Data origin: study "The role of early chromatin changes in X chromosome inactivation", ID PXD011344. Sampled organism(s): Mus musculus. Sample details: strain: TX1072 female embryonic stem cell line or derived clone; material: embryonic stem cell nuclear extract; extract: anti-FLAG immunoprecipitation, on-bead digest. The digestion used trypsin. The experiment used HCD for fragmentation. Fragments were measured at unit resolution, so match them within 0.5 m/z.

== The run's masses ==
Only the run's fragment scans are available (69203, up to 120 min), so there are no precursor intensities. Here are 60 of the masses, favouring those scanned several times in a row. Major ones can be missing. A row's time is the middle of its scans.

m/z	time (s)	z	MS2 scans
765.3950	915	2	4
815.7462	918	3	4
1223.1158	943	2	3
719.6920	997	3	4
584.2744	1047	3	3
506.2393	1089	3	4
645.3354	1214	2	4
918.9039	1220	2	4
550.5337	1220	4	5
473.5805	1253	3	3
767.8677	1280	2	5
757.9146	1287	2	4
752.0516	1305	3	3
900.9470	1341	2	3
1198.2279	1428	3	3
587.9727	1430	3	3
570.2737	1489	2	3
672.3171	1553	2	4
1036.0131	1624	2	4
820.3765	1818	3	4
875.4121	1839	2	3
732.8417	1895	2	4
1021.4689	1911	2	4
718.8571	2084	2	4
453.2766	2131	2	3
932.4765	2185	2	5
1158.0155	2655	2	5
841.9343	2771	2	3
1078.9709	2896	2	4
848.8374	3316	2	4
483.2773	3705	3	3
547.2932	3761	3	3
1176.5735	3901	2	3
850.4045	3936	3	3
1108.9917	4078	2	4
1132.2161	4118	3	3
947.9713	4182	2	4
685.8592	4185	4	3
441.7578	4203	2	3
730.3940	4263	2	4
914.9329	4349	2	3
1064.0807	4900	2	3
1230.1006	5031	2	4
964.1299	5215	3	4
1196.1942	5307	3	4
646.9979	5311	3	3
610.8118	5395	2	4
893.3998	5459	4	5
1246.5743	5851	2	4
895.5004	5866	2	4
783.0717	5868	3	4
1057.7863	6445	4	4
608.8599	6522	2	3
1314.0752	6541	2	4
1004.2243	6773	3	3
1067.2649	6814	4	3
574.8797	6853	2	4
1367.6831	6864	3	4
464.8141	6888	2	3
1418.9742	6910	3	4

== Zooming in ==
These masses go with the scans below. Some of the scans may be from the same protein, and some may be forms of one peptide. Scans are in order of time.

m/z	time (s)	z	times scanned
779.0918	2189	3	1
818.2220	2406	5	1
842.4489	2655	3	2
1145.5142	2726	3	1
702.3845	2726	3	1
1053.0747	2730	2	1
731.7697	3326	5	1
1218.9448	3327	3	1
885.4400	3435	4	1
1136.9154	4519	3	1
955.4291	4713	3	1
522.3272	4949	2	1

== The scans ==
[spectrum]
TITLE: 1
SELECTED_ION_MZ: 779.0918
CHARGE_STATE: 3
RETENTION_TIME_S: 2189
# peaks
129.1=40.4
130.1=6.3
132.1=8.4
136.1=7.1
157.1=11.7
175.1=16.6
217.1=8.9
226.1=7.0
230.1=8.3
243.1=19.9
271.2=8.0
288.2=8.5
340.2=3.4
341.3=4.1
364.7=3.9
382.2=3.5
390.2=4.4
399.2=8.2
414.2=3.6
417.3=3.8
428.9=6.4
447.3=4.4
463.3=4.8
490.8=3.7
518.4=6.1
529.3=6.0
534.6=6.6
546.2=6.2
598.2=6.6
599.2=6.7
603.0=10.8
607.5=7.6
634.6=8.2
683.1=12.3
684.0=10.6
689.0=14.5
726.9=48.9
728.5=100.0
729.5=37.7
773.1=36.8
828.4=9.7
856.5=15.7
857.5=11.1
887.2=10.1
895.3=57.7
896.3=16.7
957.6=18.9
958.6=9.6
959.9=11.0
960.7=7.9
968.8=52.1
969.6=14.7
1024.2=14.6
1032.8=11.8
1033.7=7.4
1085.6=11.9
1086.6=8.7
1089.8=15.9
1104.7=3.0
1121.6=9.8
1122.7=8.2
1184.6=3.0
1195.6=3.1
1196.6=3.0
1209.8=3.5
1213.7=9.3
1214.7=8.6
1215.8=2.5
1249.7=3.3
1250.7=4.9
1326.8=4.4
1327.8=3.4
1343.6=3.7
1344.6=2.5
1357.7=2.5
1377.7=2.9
Possible identities:
  LALDMEIATYKKLLEGEEIR (good, 95%)
Ion assignments: 136.1 is immonium Y; 157.1 is a_2 or y_1-H2O; 175.1 is y_1; 271.2 is y_2-NH3; 288.2 is y_2; 399.2 is y_3-H2O; 417.3 is y_3; 529.3 is y_4-NH3; 546.2 is y_4; 773.1 is precursor-H2O^3; 828.4 is y_7-NH3; 895.3 is b_16^2; 959.9 is b_17^2; 1121.6 is b_10; 1122.7 is b_10 13C; 1249.7 is b_11

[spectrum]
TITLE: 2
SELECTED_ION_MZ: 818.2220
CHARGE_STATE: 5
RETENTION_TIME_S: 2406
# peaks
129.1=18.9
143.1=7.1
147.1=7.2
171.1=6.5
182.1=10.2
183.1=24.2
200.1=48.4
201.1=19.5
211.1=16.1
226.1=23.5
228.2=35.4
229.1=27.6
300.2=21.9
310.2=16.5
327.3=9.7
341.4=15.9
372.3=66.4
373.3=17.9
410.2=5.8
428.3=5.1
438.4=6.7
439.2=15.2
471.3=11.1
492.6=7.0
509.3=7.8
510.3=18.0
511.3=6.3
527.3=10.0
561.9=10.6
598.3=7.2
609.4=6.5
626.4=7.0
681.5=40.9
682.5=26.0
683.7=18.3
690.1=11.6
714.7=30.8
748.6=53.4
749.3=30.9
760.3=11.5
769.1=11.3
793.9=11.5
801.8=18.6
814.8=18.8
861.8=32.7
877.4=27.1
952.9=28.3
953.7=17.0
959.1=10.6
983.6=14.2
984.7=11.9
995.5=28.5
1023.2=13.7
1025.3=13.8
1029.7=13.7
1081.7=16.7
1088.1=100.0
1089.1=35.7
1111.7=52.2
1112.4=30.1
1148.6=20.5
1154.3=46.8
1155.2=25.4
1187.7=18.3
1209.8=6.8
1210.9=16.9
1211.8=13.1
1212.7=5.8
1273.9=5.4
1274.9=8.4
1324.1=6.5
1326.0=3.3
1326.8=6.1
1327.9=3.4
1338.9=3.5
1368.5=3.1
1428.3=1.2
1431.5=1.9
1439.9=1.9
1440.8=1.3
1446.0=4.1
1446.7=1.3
Possible identities:
  QVVEAVQAPVQERPEAEEERDSLGPEQTSSQPLVPKK picked at isotope +2 (good, 85%)
  something else (speculative, 15%)
Ion assignments: 129.1 is y_1-H2O; 147.1 is y_1; 200.1 is a_2; 211.1 is b_2-NH3; 228.2 is b_2; 310.2 is b_3-NH3; 327.3 is b_3; 341.4 is y_6^2; 372.3 is y_3; 373.3 is y_3 13C; 428.3 is a_4; 438.4 is b_4-H2O; 439.2 is b_4-NH3; 471.3 is y_4; 492.6 is y_9^2; 509.3 is b_5-H2O; 510.3 is b_5-NH3; 511.3 is b_5-NH3 13C; 527.3 is b_5; 609.4 is b_6-NH3; 626.4 is b_6; 681.5 is y_6; 748.6 is y_14^2; 983.6 is y_9; 995.5 is b_18^2; 1111.7 is y_30^3; 1154.3 is y_31^3; 1210.9 is y_33^3; 1324.1 is b_24^2; 1326.0 is y_24^2

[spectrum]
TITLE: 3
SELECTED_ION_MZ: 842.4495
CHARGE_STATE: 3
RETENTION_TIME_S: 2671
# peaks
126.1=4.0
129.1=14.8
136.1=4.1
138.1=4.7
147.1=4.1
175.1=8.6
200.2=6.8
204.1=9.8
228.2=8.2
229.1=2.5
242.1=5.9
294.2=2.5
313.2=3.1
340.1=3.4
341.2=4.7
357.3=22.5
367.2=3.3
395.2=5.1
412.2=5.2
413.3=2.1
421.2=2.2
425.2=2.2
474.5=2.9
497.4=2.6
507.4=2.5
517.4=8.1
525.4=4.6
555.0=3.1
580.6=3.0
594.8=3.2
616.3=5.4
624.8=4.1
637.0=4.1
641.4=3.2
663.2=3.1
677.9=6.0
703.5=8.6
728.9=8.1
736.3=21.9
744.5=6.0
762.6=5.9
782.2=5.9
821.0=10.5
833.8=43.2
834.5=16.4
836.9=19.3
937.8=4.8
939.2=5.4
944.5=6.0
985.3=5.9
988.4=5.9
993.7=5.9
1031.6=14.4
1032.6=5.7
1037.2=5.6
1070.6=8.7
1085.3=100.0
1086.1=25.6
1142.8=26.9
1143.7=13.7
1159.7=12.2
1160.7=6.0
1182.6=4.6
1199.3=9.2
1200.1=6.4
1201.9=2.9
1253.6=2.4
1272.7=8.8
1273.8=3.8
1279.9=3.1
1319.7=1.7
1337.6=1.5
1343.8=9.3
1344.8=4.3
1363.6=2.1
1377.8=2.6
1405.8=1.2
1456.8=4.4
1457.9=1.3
Possible identities: unidentified

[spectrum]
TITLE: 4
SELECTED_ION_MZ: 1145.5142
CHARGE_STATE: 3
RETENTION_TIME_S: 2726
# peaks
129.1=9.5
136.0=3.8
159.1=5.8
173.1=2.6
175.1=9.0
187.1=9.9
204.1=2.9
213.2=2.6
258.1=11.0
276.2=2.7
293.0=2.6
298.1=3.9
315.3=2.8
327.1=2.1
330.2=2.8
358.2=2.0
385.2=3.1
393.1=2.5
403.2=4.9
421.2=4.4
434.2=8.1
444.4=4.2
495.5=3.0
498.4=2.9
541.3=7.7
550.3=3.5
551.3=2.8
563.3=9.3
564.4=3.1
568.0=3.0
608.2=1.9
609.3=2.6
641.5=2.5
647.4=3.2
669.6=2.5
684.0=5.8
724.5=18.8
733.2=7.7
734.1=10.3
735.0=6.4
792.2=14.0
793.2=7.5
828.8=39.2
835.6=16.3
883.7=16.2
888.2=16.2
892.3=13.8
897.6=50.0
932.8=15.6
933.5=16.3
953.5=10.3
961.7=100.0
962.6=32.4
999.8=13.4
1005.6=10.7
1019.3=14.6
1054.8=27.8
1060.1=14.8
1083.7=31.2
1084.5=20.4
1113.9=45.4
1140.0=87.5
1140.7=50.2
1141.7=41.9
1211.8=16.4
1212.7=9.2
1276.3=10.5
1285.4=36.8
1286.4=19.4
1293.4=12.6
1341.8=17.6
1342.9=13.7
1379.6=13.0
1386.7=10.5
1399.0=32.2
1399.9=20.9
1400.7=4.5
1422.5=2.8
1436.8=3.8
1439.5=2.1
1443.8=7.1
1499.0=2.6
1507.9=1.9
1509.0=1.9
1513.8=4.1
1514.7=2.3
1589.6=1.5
Possible identities:
  GEAYENSDFKWADKPSGSPSFWNRDEASTR (firm, 99%)
Ion assignments: 136.0 is immonium Y; 175.1 is y_1; 187.1 is b_2; 258.1 is b_3; 276.2 is y_2; 393.1 is a_4; 403.2 is b_4-H2O; 421.2 is b_4; 434.2 is y_4; 550.3 is b_5; 563.3 is y_5; 564.4 is y_5 13C; 568.0 is y_9^2; 897.6 is y_16^2; 961.7 is y_17^2; 1005.6 is y_26^3; 1019.3 is y_18^2; 1054.8 is y_19^2; 1060.1 is y_27^3; 1083.7 is y_28^3; 1140.0 is precursor-H2O^3; 1211.8 is y_21^2; 1276.3 is y_22-H2O^2; 1285.4 is y_22^2; 1436.8 is b_25^2; 1513.8 is b_13; 1514.7 is b_13 13C

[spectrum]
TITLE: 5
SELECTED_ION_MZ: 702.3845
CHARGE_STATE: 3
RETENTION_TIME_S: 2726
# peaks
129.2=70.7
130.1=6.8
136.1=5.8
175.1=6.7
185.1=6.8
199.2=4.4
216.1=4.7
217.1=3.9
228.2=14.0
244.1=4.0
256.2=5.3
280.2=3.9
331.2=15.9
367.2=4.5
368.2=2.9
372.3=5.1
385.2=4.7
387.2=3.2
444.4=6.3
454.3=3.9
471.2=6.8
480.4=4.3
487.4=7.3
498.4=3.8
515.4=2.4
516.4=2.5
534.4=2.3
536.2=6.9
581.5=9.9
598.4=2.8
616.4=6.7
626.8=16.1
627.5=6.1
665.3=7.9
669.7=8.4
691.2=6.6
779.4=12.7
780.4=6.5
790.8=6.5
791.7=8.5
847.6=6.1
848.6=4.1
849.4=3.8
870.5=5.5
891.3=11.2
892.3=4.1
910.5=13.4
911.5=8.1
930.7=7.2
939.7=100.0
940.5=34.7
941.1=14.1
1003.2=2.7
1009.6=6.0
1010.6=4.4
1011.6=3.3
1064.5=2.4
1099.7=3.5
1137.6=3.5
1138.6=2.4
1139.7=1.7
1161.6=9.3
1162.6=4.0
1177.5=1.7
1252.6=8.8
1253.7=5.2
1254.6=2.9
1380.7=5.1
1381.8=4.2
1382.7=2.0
Possible identities:
  VKPSISIKDQVMYEALQR (firm, 99%)
Ion assignments: 136.1 is immonium Y; 175.1 is y_1; 228.2 is b_2; 487.4 is y_4; 616.4 is y_5; 626.8 is y_10^2 or y_16^3; 669.7 is y_17^3; 779.4 is y_6; 780.4 is y_6 13C; 847.6 is y_14^2; 891.3 is y_15^2; 910.5 is y_7; 911.5 is y_7 13C; 939.7 is y_16^2; 1009.6 is y_8; 1010.6 is y_8 13C; 1137.6 is y_9; 1138.6 is y_9 13C; 1252.6 is y_10; 1253.7 is y_10 13C; 1380.7 is y_11; 1381.8 is y_11 13C

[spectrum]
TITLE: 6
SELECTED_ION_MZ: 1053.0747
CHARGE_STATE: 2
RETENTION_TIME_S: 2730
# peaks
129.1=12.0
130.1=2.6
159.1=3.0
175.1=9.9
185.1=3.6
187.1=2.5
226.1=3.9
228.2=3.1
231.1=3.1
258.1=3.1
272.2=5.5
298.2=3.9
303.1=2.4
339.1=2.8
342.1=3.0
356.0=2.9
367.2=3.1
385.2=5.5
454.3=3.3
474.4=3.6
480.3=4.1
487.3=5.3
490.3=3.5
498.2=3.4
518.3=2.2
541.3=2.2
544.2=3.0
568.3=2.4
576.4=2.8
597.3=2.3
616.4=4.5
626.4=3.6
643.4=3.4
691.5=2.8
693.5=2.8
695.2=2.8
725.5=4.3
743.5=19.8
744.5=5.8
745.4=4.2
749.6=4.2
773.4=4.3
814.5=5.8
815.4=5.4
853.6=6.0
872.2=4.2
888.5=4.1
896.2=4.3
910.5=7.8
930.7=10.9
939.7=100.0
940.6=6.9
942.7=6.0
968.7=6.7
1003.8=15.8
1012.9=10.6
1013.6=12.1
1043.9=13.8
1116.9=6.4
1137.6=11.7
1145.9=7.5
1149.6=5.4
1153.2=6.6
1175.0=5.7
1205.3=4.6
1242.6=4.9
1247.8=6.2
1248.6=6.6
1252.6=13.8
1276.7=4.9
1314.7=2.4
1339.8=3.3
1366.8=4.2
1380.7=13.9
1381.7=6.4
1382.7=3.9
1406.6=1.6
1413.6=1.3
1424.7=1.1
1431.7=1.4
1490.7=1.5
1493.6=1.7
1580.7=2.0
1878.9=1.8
Same neutral mass as scan 5, in a different charge state and at about the same time. Recurring here: that scan's y_1, y_4, y_5, y_7, y_9, y_10, y_11 and y_16^2.
Possible identities:
  VKPSISIKDQVMYEALQR (firm, 99%)
Ion assignments: 175.1 is y_1; 228.2 is b_2; 303.1 is y_2; 487.3 is y_4; 616.4 is y_5; 725.5 is b_7; 853.6 is b_8; 910.5 is y_7; 930.7 is y_16-H2O^2; 939.7 is y_16^2; 968.7 is b_9; 1003.8 is y_17^2; 1043.9 is precursor-H2O^2; 1137.6 is y_9; 1252.6 is y_10; 1380.7 is y_11; 1381.7 is y_11 13C; 1580.7 is y_13

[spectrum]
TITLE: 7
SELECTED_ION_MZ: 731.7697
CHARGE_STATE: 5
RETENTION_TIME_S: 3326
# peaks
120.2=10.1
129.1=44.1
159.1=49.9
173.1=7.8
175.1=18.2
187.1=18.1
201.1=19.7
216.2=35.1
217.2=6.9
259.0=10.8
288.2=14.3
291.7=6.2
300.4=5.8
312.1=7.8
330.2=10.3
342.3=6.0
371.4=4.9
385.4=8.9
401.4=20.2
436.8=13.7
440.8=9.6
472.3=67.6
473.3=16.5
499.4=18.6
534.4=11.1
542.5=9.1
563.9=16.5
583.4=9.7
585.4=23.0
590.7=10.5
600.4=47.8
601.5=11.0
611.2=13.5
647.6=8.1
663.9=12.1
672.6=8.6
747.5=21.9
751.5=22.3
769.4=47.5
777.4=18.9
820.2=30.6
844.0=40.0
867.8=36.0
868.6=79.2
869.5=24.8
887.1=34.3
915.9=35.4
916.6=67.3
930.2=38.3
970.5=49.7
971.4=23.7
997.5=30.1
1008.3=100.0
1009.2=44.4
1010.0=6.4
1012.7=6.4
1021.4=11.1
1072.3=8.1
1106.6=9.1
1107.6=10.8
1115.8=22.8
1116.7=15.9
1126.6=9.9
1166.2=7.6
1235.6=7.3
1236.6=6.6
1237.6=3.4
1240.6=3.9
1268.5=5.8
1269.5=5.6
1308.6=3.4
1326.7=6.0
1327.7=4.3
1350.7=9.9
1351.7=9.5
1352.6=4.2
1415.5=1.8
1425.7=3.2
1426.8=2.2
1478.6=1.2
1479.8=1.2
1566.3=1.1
Possible identities:
  SVERLPSVEEAEVSKPSPPASKDEDEDFQAILR (firm, 99%)
Ion assignments: 120.2 is immonium F; 159.1 is a_2; 175.1 is y_1; 187.1 is b_2; 201.1 is y_3^2; 288.2 is y_2; 385.4 is b_7^2; 401.4 is y_3; 472.3 is y_4 or b_4; 499.4 is b_9^2; 563.9 is b_10^2; 583.4 is y_5-NH3; 585.4 is b_5; 600.4 is y_5; 601.5 is y_5 13C; 611.2 is y_16^3; 663.9 is b_12^2; 672.6 is y_18^3; 747.5 is y_6; 751.5 is b_7-H2O; 769.4 is b_7; 777.4 is y_21^3; 820.2 is y_22^3; 844.0 is y_23^3; 867.8 is y_15^2; 868.6 is b_8; 887.1 is y_24^3; 915.9 is y_16^2; 930.2 is y_25^3; 970.5 is b_27^3; 997.5 is b_9; 1008.3 is y_18^2; 1072.3 is y_19^2; 1106.6 is y_9; 1115.8 is y_20^2; 1126.6 is b_10; 1235.6 is y_10; 1236.6 is y_10 13C; 1308.6 is b_12-H2O; 1326.7 is b_12; 1327.7 is b_12 13C; 1350.7 is y_11; 1351.7 is y_11 13C; 1425.7 is b_13; 1426.8 is b_13 13C

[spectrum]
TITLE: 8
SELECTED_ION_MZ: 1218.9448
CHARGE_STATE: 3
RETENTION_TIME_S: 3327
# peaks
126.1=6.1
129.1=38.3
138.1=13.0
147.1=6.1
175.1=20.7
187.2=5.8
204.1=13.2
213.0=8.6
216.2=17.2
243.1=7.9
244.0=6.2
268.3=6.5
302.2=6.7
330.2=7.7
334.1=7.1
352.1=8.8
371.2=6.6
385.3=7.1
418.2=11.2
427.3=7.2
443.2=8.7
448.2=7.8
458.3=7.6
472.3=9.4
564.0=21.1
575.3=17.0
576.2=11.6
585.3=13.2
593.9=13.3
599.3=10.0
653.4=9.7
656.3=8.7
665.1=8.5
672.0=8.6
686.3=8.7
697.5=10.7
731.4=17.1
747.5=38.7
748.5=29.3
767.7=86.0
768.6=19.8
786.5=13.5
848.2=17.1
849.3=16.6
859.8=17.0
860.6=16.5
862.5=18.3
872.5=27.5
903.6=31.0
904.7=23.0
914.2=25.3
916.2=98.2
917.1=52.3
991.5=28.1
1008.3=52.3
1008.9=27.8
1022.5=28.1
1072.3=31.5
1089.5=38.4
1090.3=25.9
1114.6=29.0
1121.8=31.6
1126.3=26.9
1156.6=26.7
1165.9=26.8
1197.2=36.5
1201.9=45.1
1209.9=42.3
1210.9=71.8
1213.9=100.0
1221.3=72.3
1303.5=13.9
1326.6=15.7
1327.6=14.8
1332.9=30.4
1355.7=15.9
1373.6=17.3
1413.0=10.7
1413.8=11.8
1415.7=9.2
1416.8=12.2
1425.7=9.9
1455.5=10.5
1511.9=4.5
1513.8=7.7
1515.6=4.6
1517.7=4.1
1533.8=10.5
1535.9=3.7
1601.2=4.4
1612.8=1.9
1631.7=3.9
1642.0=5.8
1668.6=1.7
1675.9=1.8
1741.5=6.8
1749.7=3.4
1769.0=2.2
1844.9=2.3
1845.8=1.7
The same neutral mass as scan 7, at another charge and at about the same time. Shared peaks include scan 7's b_10^2, b_12, b_13, y_1, y_6, y_16^2, y_18^2 and y_19^2.
Possible identities:
  SVERLPSVEEAEVSKPSPPASKDEDEDFQAILR (firm, 99%)
Ion assignments: 175.1 is y_1; 187.2 is b_2; 385.3 is b_7^2; 472.3 is y_4; 564.0 is b_10^2; 585.3 is b_5; 599.3 is b_11^2; 697.5 is b_20^3; 747.5 is y_6; 862.5 is y_7; 916.2 is y_16^2; 991.5 is y_8; 1008.3 is y_18^2; 1072.3 is y_19^2; 1089.5 is b_21^2; 1126.3 is b_10; 1197.2 is b_11; 1210.9 is b_23^2; 1326.6 is b_12; 1327.6 is b_12 13C; 1332.9 is b_25^2; 1425.7 is b_13; 1535.9 is y_28^2

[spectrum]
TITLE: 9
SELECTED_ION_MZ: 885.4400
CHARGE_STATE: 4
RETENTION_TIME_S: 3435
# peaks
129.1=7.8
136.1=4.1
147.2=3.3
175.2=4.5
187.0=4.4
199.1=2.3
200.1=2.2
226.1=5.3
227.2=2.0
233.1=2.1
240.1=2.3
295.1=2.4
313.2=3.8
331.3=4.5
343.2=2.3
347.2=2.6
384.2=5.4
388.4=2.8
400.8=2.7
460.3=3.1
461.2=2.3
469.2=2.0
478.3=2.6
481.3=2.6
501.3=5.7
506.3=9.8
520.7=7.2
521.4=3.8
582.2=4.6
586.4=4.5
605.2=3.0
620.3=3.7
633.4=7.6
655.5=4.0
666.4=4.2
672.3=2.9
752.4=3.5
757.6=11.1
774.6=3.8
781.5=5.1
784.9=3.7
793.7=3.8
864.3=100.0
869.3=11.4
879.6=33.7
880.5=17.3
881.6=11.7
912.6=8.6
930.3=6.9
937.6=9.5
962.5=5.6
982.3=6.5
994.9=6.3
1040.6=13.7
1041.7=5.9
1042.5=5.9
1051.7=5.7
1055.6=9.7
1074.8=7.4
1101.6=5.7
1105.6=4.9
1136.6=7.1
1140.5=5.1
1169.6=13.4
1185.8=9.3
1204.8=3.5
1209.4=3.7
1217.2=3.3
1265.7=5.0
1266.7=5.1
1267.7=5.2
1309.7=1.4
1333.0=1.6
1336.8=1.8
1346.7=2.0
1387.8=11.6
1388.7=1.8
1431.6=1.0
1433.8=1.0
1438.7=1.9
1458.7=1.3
Possible identities:
  SHTPNPASFMVPPSASTPANNPAPQPPSSGQVIQK (good, 90%)
Ion assignments: 147.2 is y_1; 388.4 is y_3; 655.5 is y_6-NH3; 672.3 is y_6; 1040.6 is y_10; 1041.7 is y_10 13C; 1169.6 is b_11; 1185.8 is y_24^2; 1265.7 is y_12; 1266.7 is b_12; 1336.8 is y_13; 1433.8 is y_14

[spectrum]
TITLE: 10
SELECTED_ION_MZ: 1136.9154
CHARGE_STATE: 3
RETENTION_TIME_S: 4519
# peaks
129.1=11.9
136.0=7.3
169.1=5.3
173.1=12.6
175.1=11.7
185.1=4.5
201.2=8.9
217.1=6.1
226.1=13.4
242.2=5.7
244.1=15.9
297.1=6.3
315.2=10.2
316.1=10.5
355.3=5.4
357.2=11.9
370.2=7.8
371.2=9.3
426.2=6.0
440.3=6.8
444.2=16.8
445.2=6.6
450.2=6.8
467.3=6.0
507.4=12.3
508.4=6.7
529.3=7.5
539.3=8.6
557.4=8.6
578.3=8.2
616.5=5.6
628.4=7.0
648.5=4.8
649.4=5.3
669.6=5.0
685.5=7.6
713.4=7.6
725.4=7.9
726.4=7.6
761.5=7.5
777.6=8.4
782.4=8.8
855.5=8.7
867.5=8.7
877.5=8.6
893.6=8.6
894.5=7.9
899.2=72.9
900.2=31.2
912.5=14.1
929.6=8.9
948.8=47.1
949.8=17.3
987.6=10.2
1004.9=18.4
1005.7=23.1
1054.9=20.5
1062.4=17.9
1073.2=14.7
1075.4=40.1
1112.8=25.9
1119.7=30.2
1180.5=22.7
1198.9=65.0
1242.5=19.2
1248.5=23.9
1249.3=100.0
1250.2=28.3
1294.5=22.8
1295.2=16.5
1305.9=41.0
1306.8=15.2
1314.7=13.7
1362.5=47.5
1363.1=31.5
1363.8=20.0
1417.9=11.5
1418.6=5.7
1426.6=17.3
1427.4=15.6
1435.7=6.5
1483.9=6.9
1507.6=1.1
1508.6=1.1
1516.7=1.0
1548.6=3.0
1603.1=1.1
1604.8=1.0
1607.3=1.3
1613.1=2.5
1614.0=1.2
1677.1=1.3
Possible identities:
  TVNELQNLTSAEVIVPRDQTPDENEEVIVR picked at isotope +1 (good, 90%)
Ion assignments: 173.1 is a_2; 175.1 is y_1; 201.2 is b_2; 297.1 is b_3-H2O; 315.2 is b_3; 370.2 is y_3-NH3; 426.2 is b_4-H2O; 444.2 is b_4; 445.2 is b_4 13C; 507.4 is b_9^2; 529.3 is a_5; 539.3 is b_5-H2O; 557.4 is b_5; 685.5 is b_6; 782.4 is b_7-NH3; 899.2 is y_15^2; 912.5 is b_8; 948.8 is y_16^2; 987.6 is y_8; 1004.9 is y_17^2; 1054.9 is y_18^2 or b_19^2; 1248.5 is y_22^2; 1362.5 is y_24^2; 1426.6 is y_25^2

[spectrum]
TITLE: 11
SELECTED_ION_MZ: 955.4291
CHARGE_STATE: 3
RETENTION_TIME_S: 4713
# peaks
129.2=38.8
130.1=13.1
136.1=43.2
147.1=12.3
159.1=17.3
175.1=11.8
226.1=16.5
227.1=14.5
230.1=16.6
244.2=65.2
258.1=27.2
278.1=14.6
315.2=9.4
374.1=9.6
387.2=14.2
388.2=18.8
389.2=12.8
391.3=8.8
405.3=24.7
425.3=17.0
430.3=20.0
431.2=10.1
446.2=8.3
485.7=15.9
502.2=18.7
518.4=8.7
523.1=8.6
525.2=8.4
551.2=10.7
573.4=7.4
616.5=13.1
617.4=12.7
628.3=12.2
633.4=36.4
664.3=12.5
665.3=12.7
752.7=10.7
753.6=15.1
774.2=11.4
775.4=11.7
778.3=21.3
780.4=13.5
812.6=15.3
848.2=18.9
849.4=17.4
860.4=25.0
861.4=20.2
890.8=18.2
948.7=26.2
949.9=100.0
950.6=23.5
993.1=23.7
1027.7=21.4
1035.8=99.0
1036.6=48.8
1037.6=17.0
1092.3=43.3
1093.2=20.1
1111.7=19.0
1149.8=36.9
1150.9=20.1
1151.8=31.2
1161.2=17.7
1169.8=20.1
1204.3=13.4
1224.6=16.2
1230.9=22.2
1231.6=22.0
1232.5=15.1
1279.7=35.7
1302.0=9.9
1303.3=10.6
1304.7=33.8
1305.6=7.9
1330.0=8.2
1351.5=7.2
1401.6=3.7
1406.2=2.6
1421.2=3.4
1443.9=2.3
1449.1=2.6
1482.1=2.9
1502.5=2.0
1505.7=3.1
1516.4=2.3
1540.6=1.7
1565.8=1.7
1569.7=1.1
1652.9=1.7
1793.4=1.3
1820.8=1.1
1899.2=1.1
Possible identities:
  QEFYNISSSDSEDESGKTPWFWPK (firm, 98%)
Ion assignments: 129.2 is y_1-H2O; 136.1 is immonium Y; 147.1 is y_1; 159.1 is immonium W; 226.1 is y_2-H2O; 230.1 is a_2; 244.2 is y_2; 258.1 is b_2; 387.2 is b_3-H2O; 388.2 is b_3-NH3; 405.3 is b_3; 430.3 is y_3; 551.2 is b_4-NH3; 664.3 is b_5-H2O; 665.3 is b_5-NH3; 778.3 is b_6-NH3; 860.4 is y_6; 948.7 is y_16^2; 1035.8 is y_18^2; 1092.3 is y_19^2; 1230.9 is y_21^2; 1302.0 is b_22-H2O^2; 1502.5 is b_13

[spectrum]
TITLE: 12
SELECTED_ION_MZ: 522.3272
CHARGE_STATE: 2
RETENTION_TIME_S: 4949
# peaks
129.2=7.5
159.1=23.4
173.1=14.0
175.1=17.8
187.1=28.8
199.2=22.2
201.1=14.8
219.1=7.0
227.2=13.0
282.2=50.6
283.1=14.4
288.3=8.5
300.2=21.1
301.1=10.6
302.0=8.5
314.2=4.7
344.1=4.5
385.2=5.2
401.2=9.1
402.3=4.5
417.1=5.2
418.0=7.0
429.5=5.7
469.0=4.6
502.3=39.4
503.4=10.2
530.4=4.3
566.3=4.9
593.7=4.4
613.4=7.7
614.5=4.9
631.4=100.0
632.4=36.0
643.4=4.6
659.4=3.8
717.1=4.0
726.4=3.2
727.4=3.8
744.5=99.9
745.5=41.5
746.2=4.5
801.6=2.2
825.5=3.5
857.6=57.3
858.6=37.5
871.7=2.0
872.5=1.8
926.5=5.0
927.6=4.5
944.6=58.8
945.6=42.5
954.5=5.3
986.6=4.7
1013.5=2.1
Possible identities:
  VSLLETLLR (firm, 99%)
Ion assignments: 159.1 is a_2; 175.1 is y_1; 187.1 is b_2; 282.2 is b_3-H2O; 288.3 is y_2; 300.2 is b_3; 401.2 is y_3; 429.5 is y_7^2; 502.3 is y_4; 503.4 is y_4 13C; 613.4 is y_5-H2O; 631.4 is y_5; 632.4 is y_5 13C; 643.4 is b_6; 727.4 is y_6-NH3; 744.5 is y_6; 745.5 is y_6 13C; 857.6 is y_7; 858.6 is y_7 13C; 926.5 is y_8-H2O; 944.6 is y_8; 945.6 is y_8 13C

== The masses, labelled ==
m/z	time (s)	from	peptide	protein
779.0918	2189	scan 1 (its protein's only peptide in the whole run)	LALDMEIATYKKLLEGEEIR	Krt1 (or a close relative), a contaminant (rests on one peptide)
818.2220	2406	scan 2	QVVEAVQAPVQERPEAEEERDSLGPEQTSSQPLVPKK picked at isotope +2	Lad1
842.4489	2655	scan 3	unlabelled	-
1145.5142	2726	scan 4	GEAYENSDFKWADKPSGSPSFWNRDEASTR	Gprasp1
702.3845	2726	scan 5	VKPSISIKDQVMYEALQR	Nvl
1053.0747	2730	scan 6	VKPSISIKDQVMYEALQR	Nvl
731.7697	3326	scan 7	SVERLPSVEEAEVSKPSPPASKDEDEDFQAILR	Lad1
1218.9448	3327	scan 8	SVERLPSVEEAEVSKPSPPASKDEDEDFQAILR	Lad1
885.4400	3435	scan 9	SHTPNPASFMVPPSASTPANNPAPQPPSSGQVIQK	Pan3
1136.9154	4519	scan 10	TVNELQNLTSAEVIVPRDQTPDENEEVIVR picked at isotope +1	Igf2bp2
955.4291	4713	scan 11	QEFYNISSSDSEDESGKTPWFWPK	Gprasp1
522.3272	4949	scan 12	VSLLETLLR	Cep250

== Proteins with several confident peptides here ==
- Scans 2, 7 and 8: 2 peptides of Ladinin-1 (Lad1, P57016). These scans cover residues 56-88 and 98-134 of its 528 residues.
- Scans 4 and 11: 2 peptides of G-protein coupled receptor-associated sorting protein 1 (Gprasp1, Q5U4C1). These scans cover residues 181-210 and 241-264 of its 1347 residues.